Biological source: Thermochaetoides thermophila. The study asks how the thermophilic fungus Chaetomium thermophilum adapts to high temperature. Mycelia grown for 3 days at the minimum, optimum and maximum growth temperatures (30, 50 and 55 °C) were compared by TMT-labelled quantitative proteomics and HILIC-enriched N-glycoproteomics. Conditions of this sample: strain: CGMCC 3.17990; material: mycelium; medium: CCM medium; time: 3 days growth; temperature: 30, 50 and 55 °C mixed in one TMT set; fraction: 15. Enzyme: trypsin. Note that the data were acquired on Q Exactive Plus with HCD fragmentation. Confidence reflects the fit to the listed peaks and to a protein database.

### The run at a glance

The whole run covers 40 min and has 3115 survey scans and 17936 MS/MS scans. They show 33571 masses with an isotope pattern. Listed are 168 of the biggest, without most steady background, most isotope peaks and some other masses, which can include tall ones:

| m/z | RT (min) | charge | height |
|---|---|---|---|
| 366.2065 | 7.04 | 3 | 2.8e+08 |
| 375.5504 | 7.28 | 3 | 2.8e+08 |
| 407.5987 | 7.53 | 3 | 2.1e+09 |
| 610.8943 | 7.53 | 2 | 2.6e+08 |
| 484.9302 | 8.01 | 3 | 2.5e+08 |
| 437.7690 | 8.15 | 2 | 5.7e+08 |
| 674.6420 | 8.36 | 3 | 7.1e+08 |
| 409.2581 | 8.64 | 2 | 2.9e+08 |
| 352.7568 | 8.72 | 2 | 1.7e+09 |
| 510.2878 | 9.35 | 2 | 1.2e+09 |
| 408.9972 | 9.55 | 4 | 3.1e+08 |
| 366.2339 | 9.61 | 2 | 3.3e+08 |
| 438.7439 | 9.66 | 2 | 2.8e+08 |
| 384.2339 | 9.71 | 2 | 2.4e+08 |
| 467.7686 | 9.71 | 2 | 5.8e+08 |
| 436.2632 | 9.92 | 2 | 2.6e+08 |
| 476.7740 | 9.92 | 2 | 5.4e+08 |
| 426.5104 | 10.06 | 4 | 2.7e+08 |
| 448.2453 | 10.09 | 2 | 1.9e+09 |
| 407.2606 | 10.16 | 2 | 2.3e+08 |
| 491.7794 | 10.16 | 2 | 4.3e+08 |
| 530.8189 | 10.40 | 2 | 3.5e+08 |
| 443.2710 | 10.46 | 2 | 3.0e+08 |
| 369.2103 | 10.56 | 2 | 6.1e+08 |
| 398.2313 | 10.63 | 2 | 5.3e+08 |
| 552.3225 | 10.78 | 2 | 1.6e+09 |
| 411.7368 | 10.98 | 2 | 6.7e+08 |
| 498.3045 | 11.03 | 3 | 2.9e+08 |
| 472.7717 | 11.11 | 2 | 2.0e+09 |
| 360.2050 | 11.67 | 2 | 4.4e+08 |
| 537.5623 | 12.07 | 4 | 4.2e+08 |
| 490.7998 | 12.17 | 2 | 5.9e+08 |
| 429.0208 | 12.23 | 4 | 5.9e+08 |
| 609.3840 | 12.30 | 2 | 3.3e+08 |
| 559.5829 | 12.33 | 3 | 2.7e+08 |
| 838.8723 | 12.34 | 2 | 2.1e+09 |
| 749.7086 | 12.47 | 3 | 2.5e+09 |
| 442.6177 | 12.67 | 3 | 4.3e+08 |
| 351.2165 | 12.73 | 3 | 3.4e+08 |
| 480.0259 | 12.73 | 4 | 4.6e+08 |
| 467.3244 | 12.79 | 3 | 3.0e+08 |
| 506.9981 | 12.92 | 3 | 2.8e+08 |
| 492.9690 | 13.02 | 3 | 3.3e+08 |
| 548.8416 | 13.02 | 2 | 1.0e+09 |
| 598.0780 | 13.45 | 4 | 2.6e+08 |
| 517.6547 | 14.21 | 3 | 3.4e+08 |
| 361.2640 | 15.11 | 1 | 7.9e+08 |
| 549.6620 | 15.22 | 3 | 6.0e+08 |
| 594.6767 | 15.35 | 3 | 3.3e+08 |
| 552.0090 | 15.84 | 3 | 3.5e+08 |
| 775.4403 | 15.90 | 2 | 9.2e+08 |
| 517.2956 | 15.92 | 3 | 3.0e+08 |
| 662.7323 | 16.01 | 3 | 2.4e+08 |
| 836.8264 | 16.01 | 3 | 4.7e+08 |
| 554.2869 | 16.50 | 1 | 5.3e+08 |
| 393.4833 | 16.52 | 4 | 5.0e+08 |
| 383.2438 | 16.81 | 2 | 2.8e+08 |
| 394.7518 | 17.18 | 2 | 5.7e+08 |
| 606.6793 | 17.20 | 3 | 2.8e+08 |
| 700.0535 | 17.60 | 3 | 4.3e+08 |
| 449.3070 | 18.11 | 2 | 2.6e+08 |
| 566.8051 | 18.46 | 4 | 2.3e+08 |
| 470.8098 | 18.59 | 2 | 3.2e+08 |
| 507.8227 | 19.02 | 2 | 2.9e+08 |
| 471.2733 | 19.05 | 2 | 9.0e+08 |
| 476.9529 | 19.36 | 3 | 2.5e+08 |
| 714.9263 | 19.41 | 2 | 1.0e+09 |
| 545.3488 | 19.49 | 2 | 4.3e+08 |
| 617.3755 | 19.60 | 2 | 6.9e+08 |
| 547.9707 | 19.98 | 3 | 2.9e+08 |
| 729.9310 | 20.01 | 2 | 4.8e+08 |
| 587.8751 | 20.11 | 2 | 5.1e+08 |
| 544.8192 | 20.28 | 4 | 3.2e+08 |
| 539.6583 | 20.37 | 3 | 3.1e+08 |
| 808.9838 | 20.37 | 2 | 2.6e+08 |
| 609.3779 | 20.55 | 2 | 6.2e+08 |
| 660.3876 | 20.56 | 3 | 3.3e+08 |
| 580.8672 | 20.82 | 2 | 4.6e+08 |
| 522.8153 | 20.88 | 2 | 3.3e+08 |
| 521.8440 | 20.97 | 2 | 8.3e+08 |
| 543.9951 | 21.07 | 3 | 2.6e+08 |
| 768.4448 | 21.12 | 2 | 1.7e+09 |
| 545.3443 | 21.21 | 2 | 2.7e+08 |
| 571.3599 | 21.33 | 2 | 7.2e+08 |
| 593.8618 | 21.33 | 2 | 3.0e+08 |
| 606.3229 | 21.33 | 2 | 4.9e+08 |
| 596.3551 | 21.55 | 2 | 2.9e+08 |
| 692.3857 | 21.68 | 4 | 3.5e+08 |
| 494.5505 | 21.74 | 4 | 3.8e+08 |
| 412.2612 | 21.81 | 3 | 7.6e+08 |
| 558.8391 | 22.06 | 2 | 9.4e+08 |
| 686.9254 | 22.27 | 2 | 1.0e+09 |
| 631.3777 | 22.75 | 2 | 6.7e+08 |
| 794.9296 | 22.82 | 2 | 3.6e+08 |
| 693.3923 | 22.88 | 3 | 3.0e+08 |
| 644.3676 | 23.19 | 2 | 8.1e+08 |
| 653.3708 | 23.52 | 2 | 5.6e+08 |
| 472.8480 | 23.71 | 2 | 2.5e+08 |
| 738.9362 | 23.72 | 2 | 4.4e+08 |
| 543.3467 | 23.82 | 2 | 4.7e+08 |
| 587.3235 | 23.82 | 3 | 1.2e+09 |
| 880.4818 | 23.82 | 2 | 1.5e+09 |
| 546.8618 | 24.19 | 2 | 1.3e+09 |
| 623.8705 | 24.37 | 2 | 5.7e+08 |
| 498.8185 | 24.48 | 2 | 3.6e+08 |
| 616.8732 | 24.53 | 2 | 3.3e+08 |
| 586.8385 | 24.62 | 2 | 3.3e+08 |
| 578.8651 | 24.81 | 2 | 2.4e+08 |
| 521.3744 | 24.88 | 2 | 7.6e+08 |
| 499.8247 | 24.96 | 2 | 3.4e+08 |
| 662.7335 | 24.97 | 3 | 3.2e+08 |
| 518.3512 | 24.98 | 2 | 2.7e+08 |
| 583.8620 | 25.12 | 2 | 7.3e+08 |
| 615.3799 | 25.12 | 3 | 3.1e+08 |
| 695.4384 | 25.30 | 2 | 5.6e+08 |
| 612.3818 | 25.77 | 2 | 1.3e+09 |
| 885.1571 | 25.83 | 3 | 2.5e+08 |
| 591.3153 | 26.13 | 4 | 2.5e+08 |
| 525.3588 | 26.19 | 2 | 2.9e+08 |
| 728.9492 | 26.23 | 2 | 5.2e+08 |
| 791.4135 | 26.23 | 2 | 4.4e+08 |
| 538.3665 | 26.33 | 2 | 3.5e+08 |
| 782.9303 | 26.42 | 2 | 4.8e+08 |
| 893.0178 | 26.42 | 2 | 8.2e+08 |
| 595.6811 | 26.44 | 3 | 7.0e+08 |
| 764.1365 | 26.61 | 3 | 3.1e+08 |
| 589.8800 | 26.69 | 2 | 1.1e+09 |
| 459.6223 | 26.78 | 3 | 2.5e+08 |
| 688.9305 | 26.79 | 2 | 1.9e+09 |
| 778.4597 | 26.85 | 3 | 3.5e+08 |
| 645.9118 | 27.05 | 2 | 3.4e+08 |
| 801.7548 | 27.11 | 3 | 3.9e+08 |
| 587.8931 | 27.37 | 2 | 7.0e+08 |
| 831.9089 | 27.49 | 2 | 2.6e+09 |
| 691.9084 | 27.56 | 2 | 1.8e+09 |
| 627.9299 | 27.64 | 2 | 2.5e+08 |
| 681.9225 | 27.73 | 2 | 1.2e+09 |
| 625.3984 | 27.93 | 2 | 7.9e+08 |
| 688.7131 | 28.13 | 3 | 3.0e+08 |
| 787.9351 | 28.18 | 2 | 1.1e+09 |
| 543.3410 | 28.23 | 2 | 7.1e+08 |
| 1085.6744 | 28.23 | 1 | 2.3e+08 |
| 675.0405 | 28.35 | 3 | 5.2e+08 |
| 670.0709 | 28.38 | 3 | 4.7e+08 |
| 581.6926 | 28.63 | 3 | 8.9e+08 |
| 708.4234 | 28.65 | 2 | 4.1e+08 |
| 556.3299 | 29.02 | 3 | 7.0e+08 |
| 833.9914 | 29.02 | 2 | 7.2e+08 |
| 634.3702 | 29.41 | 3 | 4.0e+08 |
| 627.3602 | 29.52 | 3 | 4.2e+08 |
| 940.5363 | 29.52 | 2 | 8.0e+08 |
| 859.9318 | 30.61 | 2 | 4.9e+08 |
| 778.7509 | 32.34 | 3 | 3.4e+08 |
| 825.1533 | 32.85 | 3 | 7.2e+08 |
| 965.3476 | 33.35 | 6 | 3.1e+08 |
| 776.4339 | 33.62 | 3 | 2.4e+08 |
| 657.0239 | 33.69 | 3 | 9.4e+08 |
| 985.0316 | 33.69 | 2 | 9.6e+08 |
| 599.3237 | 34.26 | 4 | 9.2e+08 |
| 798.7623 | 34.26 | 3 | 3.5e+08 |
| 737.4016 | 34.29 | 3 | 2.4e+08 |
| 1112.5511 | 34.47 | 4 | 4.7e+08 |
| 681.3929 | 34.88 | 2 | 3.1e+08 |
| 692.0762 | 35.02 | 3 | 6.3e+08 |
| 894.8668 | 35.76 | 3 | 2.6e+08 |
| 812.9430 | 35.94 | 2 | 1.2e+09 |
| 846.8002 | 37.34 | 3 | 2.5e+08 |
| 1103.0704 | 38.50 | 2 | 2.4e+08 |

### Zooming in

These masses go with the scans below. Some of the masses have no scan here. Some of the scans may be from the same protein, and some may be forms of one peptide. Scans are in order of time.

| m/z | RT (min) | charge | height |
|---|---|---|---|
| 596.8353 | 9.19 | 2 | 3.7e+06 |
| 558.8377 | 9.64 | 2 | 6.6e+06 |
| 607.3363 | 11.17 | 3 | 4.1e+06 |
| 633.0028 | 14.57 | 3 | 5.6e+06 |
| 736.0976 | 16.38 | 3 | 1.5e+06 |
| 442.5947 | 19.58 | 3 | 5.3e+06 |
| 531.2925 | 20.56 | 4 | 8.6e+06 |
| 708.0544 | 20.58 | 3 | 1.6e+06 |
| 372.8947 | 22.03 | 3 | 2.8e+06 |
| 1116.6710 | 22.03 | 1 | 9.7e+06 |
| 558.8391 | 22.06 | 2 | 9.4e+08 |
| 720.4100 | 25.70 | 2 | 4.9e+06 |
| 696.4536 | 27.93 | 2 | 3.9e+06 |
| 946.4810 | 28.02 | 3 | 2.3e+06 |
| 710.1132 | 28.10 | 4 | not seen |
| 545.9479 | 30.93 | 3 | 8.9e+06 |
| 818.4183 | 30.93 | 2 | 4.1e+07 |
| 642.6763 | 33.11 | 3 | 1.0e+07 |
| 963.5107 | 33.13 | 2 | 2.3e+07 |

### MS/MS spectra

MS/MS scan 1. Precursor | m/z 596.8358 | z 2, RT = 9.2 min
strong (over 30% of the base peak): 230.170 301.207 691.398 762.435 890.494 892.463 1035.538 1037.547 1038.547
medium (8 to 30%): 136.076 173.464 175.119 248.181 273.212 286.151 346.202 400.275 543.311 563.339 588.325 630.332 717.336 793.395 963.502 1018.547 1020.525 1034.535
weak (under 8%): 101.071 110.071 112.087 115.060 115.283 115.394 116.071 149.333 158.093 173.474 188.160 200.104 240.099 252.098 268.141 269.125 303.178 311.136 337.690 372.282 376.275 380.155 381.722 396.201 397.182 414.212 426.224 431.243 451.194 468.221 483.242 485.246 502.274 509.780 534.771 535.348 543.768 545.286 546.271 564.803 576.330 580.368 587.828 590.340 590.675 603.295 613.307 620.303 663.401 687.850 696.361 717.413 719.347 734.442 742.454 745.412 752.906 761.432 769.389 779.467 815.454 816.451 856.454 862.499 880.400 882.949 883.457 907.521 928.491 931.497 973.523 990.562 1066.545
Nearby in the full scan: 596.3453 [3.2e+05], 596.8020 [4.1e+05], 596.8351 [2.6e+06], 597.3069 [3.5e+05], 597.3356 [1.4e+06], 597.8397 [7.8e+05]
Assigned peaks:
imm. Q	101.071
imm. R-NH3	112.087
imm. Y	136.076
y1-NH3	158.093
y1	175.119
cleaved tag	230.170
a1	273.212
y2-NH3	286.151
b1	301.207
y2	303.178
a2	372.282
b2	400.275
y3-NH3	414.212
y4-NH3	485.246
y4	502.274
a3	535.348
b3	563.339
parent-H2O^2	587.828
parent-NH3^2	588.325
y5-NH3	613.307
y5	630.332
a4	663.401
b4	691.398
a5	734.442
b5-NH3	745.412
b5	762.435
y6	793.395
a6	862.499
b6	890.494
y7	892.463
a7	990.562
b7	1018.547
Hits: {"[TMT6plex]-AVYQAQQR": "99%"}
Protein: Uncharacterized protein (CTHT_0005230, G0RY33, Chaetomium thermophilum)

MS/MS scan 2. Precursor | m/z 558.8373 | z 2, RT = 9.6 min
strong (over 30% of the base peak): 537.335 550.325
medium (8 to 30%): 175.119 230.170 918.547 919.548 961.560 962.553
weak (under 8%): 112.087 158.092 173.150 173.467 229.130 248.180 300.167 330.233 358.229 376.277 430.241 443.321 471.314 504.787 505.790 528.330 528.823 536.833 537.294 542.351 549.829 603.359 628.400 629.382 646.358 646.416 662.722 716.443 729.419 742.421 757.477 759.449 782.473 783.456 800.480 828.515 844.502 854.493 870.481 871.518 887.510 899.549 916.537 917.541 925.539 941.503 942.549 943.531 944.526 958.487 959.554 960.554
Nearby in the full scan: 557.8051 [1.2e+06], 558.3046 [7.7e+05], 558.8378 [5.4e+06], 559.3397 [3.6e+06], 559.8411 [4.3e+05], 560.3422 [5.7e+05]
Assigned peaks:
imm. R-NH3	112.087
y1-NH3	158.092
y1	175.119
cleaved tag	230.170
a2	330.233
b2	358.229
a3	443.321
b3	471.314
b4	542.351
parent-H2O^2	549.829
parent-NH3^2	550.325
y6	646.358
y7-NH3	742.421
y7	759.449
b8	942.549
Hits: {"[TMT6plex]-AGLAFPVGR": "90%"}
Protein: Histone H2A (CTHT_0048200, G0SAY1, Chaetomium thermophilum)

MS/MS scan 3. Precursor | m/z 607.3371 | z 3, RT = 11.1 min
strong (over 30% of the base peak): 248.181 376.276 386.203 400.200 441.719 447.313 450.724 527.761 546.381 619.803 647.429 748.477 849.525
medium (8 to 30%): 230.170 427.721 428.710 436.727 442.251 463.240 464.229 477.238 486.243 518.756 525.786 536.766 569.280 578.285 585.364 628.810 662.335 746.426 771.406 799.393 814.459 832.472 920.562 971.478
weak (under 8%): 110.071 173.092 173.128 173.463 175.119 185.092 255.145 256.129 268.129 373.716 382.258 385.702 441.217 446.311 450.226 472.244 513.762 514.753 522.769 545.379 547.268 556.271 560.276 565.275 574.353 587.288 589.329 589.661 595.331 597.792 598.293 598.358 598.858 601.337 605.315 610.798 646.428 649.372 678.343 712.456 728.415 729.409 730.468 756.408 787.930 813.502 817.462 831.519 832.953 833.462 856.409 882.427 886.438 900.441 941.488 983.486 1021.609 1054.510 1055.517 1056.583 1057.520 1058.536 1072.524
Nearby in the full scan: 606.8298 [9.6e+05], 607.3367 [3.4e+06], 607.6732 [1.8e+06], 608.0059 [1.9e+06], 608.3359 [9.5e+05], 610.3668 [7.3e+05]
Assigned peaks:
imm. H	110.071
internal-TA	173.092
cleaved tag	230.170
y1	376.276
b5^2	400.200
b6-H2O^2	441.719
y2	447.313
b6^2	450.724
b7-H2O^2	477.238
b7^2	486.243
b8-H2O^2	527.761
b8^2	536.766
y3	546.381
b9-H2O^2	578.285
b9^2	587.288
parent-H2O^3	601.337
b3	605.315
b10-H2O^2	628.810
y4	647.429
b4	662.335
b11-H2O^2	678.343
y5-H2O	730.468
y5	748.477
b5	799.393
y6-H2O	831.519
y6	849.525
b6-H2O	882.427
b6	900.441
y7	920.562
b7	971.478
y8	1021.609
b8-H2O	1054.510
b8	1072.524
Hits: {"[TMT6plex]-Q[Ammonia-loss]YTGHTATTTVAK[TMT6plex]": "70%", "something unlisted": "30%"}
Protein: Putative actin cortical patch component protein (CTHT_0046070, G0S9J1, Chaetomium thermophilum), if the peptide is right

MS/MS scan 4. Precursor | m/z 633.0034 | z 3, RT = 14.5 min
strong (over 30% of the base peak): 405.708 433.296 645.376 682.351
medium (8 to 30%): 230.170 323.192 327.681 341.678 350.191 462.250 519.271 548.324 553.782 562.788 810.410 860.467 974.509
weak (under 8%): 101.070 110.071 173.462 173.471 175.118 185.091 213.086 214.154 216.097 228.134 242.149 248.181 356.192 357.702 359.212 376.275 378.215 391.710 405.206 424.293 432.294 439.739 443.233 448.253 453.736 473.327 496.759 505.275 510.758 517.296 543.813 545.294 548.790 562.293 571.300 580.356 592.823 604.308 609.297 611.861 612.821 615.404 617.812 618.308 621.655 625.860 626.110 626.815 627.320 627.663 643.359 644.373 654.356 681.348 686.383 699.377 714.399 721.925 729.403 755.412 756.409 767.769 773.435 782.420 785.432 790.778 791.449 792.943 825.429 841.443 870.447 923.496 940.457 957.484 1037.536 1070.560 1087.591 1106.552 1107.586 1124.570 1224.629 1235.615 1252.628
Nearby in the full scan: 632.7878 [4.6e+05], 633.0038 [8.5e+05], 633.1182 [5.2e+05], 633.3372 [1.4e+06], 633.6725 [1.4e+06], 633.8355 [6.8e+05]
Assigned peaks:
imm. Q	101.070
imm. H	110.071
internal-PD-CO	185.091
internal-PD	213.086
internal-QL-CO	214.154
internal-SQ	216.097
internal-LN	228.134
cleaved tag	230.170
internal-QL	242.149
y4^2	323.192
b3^2	341.678
internal-QLN	356.192
b1	359.212
y1	376.275
y5-H2O^2	378.215
b4^2	405.708
y2	433.296
b5-NH3^2	453.736
b5^2	462.250
b6-NH3^2	510.758
a2	517.296
b6^2	519.271
b2	545.294
y3	548.324
b7-H2O^2	553.782
b7^2	562.788
b8-H2O^2	617.812
b8-NH3^2	618.308
b8^2	626.815
b8^2+i	627.320
y4	645.376
a3	654.356
b3	682.351
y5-NH3	756.409
y5	773.435
b4	810.410
y6	860.467
b5	923.496
y7-NH3	957.484
y7	974.509
b6	1037.536
y8-NH3	1070.560
y8	1087.591
b7-H2O	1106.552
b7	1124.570
a8	1224.629
b8	1252.628
Hits: {"[TMT6plex]-EWHQLNSQPDGK[TMT6plex]": "99%"}
Protein: LIM-domain binding protein-domain-containing protein (CTHT_0004980, G0RY08, Chaetomium thermophilum)

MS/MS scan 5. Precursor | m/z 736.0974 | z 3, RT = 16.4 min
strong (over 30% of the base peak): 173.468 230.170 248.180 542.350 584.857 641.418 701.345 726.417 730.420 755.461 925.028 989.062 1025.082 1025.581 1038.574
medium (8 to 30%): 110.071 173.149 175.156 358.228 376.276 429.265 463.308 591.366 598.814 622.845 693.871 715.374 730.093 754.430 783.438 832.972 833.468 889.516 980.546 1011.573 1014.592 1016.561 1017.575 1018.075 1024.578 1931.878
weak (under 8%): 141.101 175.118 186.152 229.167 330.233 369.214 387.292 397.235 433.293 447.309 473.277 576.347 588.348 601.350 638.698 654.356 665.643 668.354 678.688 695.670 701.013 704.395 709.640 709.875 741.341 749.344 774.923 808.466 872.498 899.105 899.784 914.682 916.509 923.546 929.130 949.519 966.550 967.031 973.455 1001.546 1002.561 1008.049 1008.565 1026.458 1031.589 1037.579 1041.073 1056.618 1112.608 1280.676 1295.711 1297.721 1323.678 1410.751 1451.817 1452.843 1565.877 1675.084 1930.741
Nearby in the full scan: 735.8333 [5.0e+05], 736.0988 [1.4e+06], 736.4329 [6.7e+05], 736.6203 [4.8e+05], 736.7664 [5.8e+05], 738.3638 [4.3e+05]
Assigned peaks:
cleaved tag	230.170
a1	330.233
b1	358.228
y1	376.276
b2	429.265
y2	463.308
b3	542.350
y3	591.366
internal-AD[Carbamidomethyl]K[TMT6plex]	601.350
b4	641.418
y8^2	726.417
parent-H2O^3	730.093
parent-NH3^3	730.420
y4	754.430
b5	755.461
y9-NH3^2	774.923
y9^2	783.438
b10^2	808.466
y10^2	832.972
y10^2+i	833.468
b11^2	872.498
y11^2	889.516
y12-NH3^2	916.509
b7	923.546
y12^2	925.028
y8	1451.817
b9	1452.843
y9	1565.877
Hits: {"[TMT6plex]-QALVNPAD[Carbamidomethyl]K[TMT6plex]YQSK[TMT6plex]": "70%", "something unlisted": "30%"}
Protein: NADH-ubiquinone oxidoreductase 30.4 kDa subunit-like protein (CTHT_0043400, G0S8U1, Chaetomium thermophilum), if the peptide is right

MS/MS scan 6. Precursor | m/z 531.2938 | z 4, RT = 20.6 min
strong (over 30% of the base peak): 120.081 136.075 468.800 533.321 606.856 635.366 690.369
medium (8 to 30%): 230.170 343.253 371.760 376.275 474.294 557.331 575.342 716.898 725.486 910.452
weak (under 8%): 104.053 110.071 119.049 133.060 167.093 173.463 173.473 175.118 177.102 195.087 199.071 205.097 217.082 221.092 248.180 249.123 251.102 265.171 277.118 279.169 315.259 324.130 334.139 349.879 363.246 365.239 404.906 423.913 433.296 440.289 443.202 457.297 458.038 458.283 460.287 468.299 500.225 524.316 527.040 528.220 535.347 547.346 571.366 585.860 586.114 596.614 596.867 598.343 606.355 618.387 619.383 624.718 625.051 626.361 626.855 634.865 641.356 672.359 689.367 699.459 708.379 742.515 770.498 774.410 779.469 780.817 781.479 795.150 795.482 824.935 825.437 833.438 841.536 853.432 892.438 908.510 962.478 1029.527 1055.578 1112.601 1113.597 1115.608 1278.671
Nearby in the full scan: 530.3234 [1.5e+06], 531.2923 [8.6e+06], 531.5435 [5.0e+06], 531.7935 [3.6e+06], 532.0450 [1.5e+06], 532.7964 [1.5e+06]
Assigned peaks:
imm. M	104.053
imm. H	110.071
imm. F	120.081
imm. Y	136.075
internal-GH-CO	167.093
internal-GF-CO	177.102
internal-GH	195.087
internal-TD-H2O	199.071
internal-GF	205.097
internal-TD	217.082
internal-YG	221.092
cleaved tag	230.170
internal-FE-CO	249.123
internal-FE	277.118
a1	315.259
internal-EGH	324.130
internal-GFE	334.139
b1	343.253
y4-NH3^2	363.246
y4^2	371.760
y1	376.275
y8^3	404.906
y9^3	423.913
y5^2	440.289
y6-NH3^2	460.287
y6^2	468.800
b2	474.294
y7-H2O^2	524.316
parent-NH3^4	527.040
y7^2	533.321
a3	547.346
b3-H2O	557.331
b3	575.342
y8-NH3^2	598.343
y8^2	606.856
y9-H2O^2	626.361
y9-NH3^2	626.855
y9^2	635.366
b4-H2O	672.359
b4	690.369
y10-NH3^2	708.379
y10^2	716.898
y4-NH3	725.486
y4	742.515
y11^2	774.410
y12^2	824.935
a5	825.437
b5	853.432
b6-H2O	892.438
b6	910.452
Hits: {"[TMT6plex]-IMTDYGFEGHPLRK[TMT6plex]": "99%"}
Protein: NADH-ubiquinone oxidoreductase 30.4 kDa subunit-like protein (CTHT_0043400, G0S8U1, Chaetomium thermophilum)

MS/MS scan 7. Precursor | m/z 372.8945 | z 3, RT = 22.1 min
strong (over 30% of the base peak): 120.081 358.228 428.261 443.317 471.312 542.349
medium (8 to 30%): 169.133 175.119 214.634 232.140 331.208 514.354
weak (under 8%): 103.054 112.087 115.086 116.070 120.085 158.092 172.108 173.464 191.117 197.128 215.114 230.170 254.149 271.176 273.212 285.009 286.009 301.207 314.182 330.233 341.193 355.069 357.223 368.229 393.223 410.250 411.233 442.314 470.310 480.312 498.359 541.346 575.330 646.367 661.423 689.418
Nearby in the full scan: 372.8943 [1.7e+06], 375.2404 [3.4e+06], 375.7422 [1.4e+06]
Same neutral mass as scan 2, in a different charge state, but 12 min later. The peaks in common include that scan's b2, b3, b4, y1 and y6.
Assigned peaks:
imm. R-NH3	112.087
imm. F	120.081
y1-NH3	158.092
internal-PV-CO	169.133
y1	175.119
internal-PV	197.128
y4^2	214.634
y2-NH3	215.114
cleaved tag	230.170
y2	232.140
internal-PVG	254.149
a1	273.212
b1	301.207
y3-NH3	314.182
a2	330.233
y3	331.208
b2	358.228
y4-H2O	410.250
y4-NH3	411.233
y4	428.261
a3	443.317
b3	471.312
a4	514.354
b4	542.349
y5	575.330
y6	646.367
a5	661.423
b5	689.418
Hits: {"[TMT6plex]-AGLAFPVGR": "99%"}
Protein: Histone H2A (CTHT_0048200, G0SAY1, Chaetomium thermophilum)

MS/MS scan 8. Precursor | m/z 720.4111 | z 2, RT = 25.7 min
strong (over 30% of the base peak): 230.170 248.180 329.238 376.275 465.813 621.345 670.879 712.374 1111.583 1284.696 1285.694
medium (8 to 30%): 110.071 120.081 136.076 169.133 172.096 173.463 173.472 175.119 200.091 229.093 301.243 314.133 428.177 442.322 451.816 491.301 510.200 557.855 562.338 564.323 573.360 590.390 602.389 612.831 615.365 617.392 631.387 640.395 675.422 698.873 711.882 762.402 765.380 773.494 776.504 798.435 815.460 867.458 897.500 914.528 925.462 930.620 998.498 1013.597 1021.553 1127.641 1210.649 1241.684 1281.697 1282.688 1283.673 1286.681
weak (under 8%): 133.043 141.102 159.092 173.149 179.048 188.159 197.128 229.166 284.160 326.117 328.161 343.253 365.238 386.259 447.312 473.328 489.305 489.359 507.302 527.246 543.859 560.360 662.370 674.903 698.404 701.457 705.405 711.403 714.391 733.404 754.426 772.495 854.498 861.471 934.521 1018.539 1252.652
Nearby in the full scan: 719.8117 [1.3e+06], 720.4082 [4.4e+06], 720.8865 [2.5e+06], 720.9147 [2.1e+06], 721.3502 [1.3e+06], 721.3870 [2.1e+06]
Assigned peaks:
imm. F	120.081
imm. C(cam)	133.043
y1	179.048
cleaved tag	230.170
a1	301.243
y2	326.117
b1	329.238
b2	442.322
b4^2	465.813
y4	510.200
b6^2	557.855
b3	573.360
b7^2	631.387
parent-H2O^2	711.403
y5	867.458
b4	930.620
y6	998.498
y7	1111.583
Hits: {"[TMT6plex]-VLMK[TMT6plex]PSFC[Carbamidomethyl]": "98%"}
Protein: Uncharacterized protein (CTHT_0005230, G0RY33, Chaetomium thermophilum)

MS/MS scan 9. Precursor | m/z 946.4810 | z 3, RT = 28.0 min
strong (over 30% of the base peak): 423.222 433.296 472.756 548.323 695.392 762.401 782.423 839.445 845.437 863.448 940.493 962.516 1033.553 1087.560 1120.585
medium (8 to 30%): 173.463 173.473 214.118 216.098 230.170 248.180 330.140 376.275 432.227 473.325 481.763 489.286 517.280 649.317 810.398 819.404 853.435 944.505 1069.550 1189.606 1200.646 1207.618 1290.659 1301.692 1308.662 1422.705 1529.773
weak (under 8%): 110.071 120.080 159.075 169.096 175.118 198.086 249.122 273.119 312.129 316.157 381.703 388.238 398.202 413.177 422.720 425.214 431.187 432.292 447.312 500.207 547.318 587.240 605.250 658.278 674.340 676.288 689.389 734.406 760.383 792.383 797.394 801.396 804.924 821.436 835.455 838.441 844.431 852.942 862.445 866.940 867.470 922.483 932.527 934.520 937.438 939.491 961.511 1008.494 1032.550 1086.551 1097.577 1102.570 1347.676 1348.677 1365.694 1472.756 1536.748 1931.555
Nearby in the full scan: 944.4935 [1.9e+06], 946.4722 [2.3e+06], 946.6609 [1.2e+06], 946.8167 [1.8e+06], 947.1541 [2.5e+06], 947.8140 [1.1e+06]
Assigned peaks:
imm. F	120.080
internal-AS	159.075
internal-NT-H2O	198.086
internal-NT	216.098
cleaved tag	230.170
internal-FT	249.122
internal-GNT	273.119
internal-TGGN	330.140
y1	376.275
b2	388.238
y2	433.296
b3	489.286
y3	548.323
b4	649.317
y4	695.392
a5	734.406
b5	762.401
y5	782.423
y6-H2O	821.436
a6	835.455
y6	839.445
b6-H2O	845.437
b6	863.448
y7-H2O	922.483
a7	934.520
y7	940.493
b7-H2O	944.505
b7	962.516
b8	1033.553
y8-H2O	1069.550
y20-NH3^2	1086.551
y8	1087.560
b9-H2O	1102.570
b9	1120.585
b10-H2O	1189.606
y9	1200.646
b10	1207.618
b11-H2O	1290.659
y10	1301.692
b11	1308.662
b12-H2O	1347.676
b12-H2O+i	1348.677
b12	1365.694
b13	1422.705
y12	1472.756
y13	1529.773
b14	1536.748
Hits: {"[TMT6plex]-SATC[Carbamidomethyl]LTVASSTGGNTLFTGSFDGK[TMT6plex]": "99%"}
Protein: Putative actin cortical patch component protein (CTHT_0046070, G0S9J1, Chaetomium thermophilum)

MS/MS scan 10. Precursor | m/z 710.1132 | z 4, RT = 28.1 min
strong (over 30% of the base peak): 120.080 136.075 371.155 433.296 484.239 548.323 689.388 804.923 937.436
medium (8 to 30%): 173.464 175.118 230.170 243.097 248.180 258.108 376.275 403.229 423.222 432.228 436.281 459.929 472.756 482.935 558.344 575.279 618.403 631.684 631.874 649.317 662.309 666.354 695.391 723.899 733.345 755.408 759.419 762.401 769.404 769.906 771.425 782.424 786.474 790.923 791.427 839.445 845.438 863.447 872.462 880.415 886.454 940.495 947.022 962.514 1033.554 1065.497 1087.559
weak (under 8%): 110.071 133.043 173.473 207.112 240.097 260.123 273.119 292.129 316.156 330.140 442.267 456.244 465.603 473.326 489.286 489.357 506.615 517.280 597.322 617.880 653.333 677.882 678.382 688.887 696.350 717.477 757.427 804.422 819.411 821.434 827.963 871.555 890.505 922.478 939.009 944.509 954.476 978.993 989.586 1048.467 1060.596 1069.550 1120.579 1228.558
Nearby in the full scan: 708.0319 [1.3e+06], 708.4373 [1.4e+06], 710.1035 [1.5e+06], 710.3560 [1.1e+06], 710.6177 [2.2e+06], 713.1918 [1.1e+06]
Same neutral mass as scan 9, at another charge and at about the same time. Shared peaks include that scan's y1, y2, y3, y4, y5, y6, y7 and y8.
Assigned peaks:
imm. F	120.080
imm. C(cam)	133.043
cleaved tag	230.170
internal-GNT	273.119
internal-GSF	292.129
internal-TGGN	330.140
y1	376.275
y2	433.296
b3	489.286
y3	548.323
b4	649.317
y4	695.391
b5	762.401
y5	782.424
y6-H2O	821.434
y6	839.445
b6-H2O	845.438
b6	863.447
y7-H2O	922.478
y7	940.495
b7-H2O	944.509
b7	962.514
y18-H2O^2	978.993
b8	1033.554
y8-H2O	1069.550
y8	1087.559
b9	1120.579
Hits: {"[TMT6plex]-SATC[Carbamidomethyl]LTVASSTGGNTLFTGSFDGK[TMT6plex]": "99%"}
Protein: Putative actin cortical patch component protein (CTHT_0046070, G0S9J1, Chaetomium thermophilum)

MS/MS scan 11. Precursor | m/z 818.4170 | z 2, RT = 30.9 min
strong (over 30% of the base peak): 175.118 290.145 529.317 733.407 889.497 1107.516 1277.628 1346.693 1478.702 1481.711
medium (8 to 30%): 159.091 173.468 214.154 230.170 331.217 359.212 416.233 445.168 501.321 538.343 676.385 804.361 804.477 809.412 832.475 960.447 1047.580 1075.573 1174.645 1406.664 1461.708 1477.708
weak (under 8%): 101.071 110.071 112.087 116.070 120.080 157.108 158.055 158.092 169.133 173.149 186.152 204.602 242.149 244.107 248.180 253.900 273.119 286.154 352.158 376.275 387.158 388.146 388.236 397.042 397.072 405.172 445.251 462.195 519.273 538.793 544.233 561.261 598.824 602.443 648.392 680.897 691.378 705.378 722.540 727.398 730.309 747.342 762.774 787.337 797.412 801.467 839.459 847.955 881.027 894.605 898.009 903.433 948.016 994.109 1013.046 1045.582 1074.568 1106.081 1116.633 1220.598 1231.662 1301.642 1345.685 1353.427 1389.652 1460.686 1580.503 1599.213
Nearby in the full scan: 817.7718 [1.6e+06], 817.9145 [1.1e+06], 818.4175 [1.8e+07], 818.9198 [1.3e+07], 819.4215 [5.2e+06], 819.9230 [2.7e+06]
Assigned peaks:
imm. R-NH3	112.087
imm. F	120.080
y1-H2O	157.108
y1-NH3	158.092
imm. W	159.091
y1	175.118
cleaved tag	230.170
internal-GW	244.107
y2-NH3	273.119
internal-WV	286.154
y2	290.145
a1	331.217
b1	359.212
y3-H2O	387.158
y3-NH3	388.146
a2	388.236
y3	405.172
b2	416.233
y4-NH3	445.168
y4	462.195
a3	501.321
b3	529.317
y5-NH3	544.233
y5	561.261
a4	648.392
b4	676.385
y6-NH3	730.309
b5	733.407
y6	747.342
y7-NH3	787.337
y7	804.361
a6	804.477
parent-H2O^2	809.412
b6	832.475
b7	889.497
y8	903.433
y9	960.447
a8	1047.580
b8	1075.573
y10	1107.516
b9	1174.645
y11	1220.598
b10	1231.662
y12	1277.628
b11	1346.693
b12	1461.708
Hits: {"[TMT6plex]-EGIFGVGWVGDDR": "99%"}
Protein: Putative actin cortical patch component protein (CTHT_0046070, G0S9J1, Chaetomium thermophilum)

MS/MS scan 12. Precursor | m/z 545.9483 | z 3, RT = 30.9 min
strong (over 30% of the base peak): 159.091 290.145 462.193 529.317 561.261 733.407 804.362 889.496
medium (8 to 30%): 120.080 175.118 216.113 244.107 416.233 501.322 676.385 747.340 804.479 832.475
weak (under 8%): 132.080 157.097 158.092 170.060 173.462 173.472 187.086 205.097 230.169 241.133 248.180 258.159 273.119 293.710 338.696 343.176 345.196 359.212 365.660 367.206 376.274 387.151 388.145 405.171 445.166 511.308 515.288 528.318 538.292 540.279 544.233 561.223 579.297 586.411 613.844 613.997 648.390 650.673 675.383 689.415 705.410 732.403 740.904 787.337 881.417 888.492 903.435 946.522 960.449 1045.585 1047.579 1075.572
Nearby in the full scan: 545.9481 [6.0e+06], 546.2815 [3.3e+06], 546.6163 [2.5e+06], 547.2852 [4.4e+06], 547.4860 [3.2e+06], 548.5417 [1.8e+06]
The same neutral mass as scan 11, at another charge and at about the same time. Recurring here: that scan's y2, y3, y4, y5, y6, y7, y8 and y9.
Assigned peaks:
imm. F	120.080
internal-GV	157.097
y1-NH3	158.092
imm. W	159.091
y1	175.118
internal-FG	205.097
internal-GW-CO	216.113
cleaved tag	230.169
internal-GW	244.107
y2-NH3	273.119
y2	290.145
internal-VGW	343.176
b1	359.212
y6-NH3^2	365.660
internal-VGDD	387.151
y3-NH3	388.145
y3	405.171
b2	416.233
y4-NH3	445.166
y4	462.193
a3	501.322
b3-H2O	511.308
b3	529.317
y5-NH3	544.233
y5	561.261
a4	648.390
b4	676.385
a5	705.410
b5	733.407
y6	747.340
y7-NH3	787.337
y7	804.362
a6	804.479
b6	832.475
b7	889.496
y8	903.435
y9	960.449
a8	1047.579
b8	1075.572
Hits: {"[TMT6plex]-EGIFGVGWVGDDR": "99%"}
Protein: Putative actin cortical patch component protein (CTHT_0046070, G0S9J1, Chaetomium thermophilum)

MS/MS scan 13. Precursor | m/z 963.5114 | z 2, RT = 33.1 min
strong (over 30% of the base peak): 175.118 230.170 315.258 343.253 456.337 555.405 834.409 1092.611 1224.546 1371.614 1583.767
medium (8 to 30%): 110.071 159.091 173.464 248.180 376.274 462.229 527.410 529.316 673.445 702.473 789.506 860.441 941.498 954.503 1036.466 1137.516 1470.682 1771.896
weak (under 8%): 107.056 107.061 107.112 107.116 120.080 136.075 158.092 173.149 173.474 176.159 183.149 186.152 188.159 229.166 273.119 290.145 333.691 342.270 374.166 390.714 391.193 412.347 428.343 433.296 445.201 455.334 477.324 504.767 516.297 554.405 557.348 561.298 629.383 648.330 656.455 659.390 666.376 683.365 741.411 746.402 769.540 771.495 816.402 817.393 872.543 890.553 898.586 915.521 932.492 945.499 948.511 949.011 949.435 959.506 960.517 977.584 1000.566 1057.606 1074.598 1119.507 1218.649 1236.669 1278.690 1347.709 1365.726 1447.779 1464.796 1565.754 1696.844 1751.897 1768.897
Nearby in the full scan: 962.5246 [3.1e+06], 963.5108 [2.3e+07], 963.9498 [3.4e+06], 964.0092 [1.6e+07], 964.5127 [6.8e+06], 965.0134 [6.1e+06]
Assigned peaks:
imm. F	120.080
y1-NH3	158.092
imm. W	159.091
y1	175.118
cleaved tag	230.170
y2-NH3	273.119
y2	290.145
a1	315.258
b1	343.253
y3-NH3	374.166
y3	391.193
a2	428.343
y4-NH3	445.201
b2	456.337
y4	462.229
a3	527.410
b3	555.405
y5	561.298
y6	648.330
b4	702.473
b5-H2O	771.495
b5	789.506
y7-H2O	816.402
y7	834.409
b6-H2O	872.543
b6	890.553
y8	949.435
parent-H2O^2	954.503
b7	977.584
y9	1036.466
b8-H2O	1074.598
b8	1092.611
y10-H2O	1119.507
y10	1137.516
y11	1224.546
b9	1278.690
b10-H2O	1347.709
b10	1365.726
y12	1371.614
b11	1464.796
y13	1470.682
y14-H2O	1565.754
y14	1583.767
b14	1751.897
Hits: {"[TMT6plex]-ILVFSTSDWSVATDR": "99%"}
Protein: Putative actin cortical patch component protein (CTHT_0046070, G0S9J1, Chaetomium thermophilum)

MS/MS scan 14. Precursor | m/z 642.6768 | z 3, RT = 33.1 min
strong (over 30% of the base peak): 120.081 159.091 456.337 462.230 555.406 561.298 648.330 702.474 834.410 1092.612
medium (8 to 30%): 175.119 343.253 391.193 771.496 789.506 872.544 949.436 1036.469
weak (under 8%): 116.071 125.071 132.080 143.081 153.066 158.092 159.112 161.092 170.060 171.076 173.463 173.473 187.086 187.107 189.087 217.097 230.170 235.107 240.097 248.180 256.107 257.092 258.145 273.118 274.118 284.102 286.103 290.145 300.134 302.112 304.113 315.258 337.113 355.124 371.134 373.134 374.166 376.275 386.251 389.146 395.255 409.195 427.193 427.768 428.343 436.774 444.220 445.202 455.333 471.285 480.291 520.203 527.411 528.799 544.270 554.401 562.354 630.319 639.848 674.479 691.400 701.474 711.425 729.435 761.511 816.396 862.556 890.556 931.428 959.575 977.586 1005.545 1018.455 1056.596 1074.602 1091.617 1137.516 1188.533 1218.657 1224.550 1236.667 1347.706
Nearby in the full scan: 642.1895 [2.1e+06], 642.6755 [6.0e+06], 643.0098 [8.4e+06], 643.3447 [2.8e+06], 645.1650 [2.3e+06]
Same neutral mass as scan 13, at another charge and at about the same time. Shared peaks include that scan's y4, y5, y6, y7, y8, y9, y10 and y11.
Assigned peaks:
imm. F	120.081
y1-NH3	158.092
imm. W	159.091
internal-SV-CO	159.112
internal-ST-CO	161.092
internal-ST-H2O	171.076
y1	175.119
internal-SV	187.107
internal-ST	189.087
internal-FS-H2O	217.097
cleaved tag	230.170
internal-FS	235.107
internal-WS-H2O	256.107
internal-SVA	258.145
y2-NH3	273.118
internal-WS	274.118
internal-TSD-H2O	286.103
y2	290.145
internal-DW	302.112
internal-TSD	304.113
a1	315.258
b1	343.253
internal-SDW-H2O	371.134
y3-NH3	374.166
internal-SDW	389.146
y3	391.193
y7-NH3^2	409.195
a2	428.343
y4-H2O	444.220
y4-NH3	445.202
b2	456.337
y4	462.230
a3	527.411
y5-NH3	544.270
b3	555.406
y5	561.298
y6-H2O	630.319
y6	648.330
a4	674.479
b4	702.474
a5	761.511
b5-H2O	771.496
b5	789.506
y7-H2O	816.396
y7	834.410
a6	862.556
b6-H2O	872.544
b6	890.556
y8-H2O	931.428
y8	949.436
b7-H2O	959.575
b7	977.586
y9-H2O	1018.455
y9	1036.469
b8-H2O	1074.602
b8	1092.612
y10	1137.516
y11	1224.550
b10-H2O	1347.706
Hits: {"[TMT6plex]-ILVFSTSDWSVATDR": "99%"}
Protein: Putative actin cortical patch component protein (CTHT_0046070, G0S9J1, Chaetomium thermophilum)

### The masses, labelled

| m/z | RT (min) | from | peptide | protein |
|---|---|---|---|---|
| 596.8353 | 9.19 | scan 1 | [TMT6plex]-AVYQAQQR | Uncharacterized protein (G0RY33) |
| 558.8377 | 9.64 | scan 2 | [TMT6plex]-AGLAFPVGR | Histone H2A (G0SAY1) |
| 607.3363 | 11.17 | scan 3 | [TMT6plex]-Q[Ammonia-loss]YTGHTATTTVAK[TMT6plex] (uncertain) | Putative actin cortical patch component protein (G0S9J1), if the peptide is right |
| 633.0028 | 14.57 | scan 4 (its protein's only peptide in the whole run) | [TMT6plex]-EWHQLNSQPDGK[TMT6plex] | LIM-domain binding protein-domain-containing protein (G0RY08) (rests on one peptide) |
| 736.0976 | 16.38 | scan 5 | [TMT6plex]-QALVNPAD[Carbamidomethyl]K[TMT6plex]YQSK[TMT6plex] (uncertain) | NADH-ubiquinone oxidoreductase 30.4 kDa subunit-like protein (G0S8U1), if the peptide is right |
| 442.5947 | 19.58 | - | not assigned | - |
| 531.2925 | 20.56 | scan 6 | [TMT6plex]-IMTDYGFEGHPLRK[TMT6plex] | NADH-ubiquinone oxidoreductase 30.4 kDa subunit-like protein (G0S8U1) |
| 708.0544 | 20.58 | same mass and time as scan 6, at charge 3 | [TMT6plex]-IMTDYGFEGHPLRK[TMT6plex] | NADH-ubiquinone oxidoreductase 30.4 kDa subunit-like protein (G0S8U1) |
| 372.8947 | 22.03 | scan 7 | [TMT6plex]-AGLAFPVGR | Histone H2A (G0SAY1) |
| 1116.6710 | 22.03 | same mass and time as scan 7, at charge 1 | [TMT6plex]-AGLAFPVGR | Histone H2A (G0SAY1) |
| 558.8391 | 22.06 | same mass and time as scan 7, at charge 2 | [TMT6plex]-AGLAFPVGR | Histone H2A (G0SAY1) |
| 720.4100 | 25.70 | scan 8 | [TMT6plex]-VLMK[TMT6plex]PSFC[Carbamidomethyl] | Uncharacterized protein (G0RY33) |
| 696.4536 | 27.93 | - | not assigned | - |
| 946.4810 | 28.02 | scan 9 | [TMT6plex]-SATC[Carbamidomethyl]LTVASSTGGNTLFTGSFDGK[TMT6plex] | Putative actin cortical patch component protein (G0S9J1) |
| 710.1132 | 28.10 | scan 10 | [TMT6plex]-SATC[Carbamidomethyl]LTVASSTGGNTLFTGSFDGK[TMT6plex] | Putative actin cortical patch component protein (G0S9J1) |
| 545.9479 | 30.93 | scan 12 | [TMT6plex]-EGIFGVGWVGDDR | Putative actin cortical patch component protein (G0S9J1) |
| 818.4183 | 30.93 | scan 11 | [TMT6plex]-EGIFGVGWVGDDR | Putative actin cortical patch component protein (G0S9J1) |
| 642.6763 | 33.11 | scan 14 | [TMT6plex]-ILVFSTSDWSVATDR | Putative actin cortical patch component protein (G0S9J1) |
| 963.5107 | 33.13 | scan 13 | [TMT6plex]-ILVFSTSDWSVATDR | Putative actin cortical patch component protein (G0S9J1) |

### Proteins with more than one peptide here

- Scans 1 and 8: 2 peptides of Uncharacterized protein (CTHT_0005230, G0RY33, Chaetomium thermophilum). These scans cover residues 525-532 and 762-769 of its 769 residues.
- Scans 9, 10, 11, 12, 13 and 14: 3 peptides of Putative actin cortical patch component protein (CTHT_0046070, G0S9J1, Chaetomium thermophilum). These scans cover residues 327-350, 519-533 and 582-594 of its 613 residues. Scan 3 may belong here too.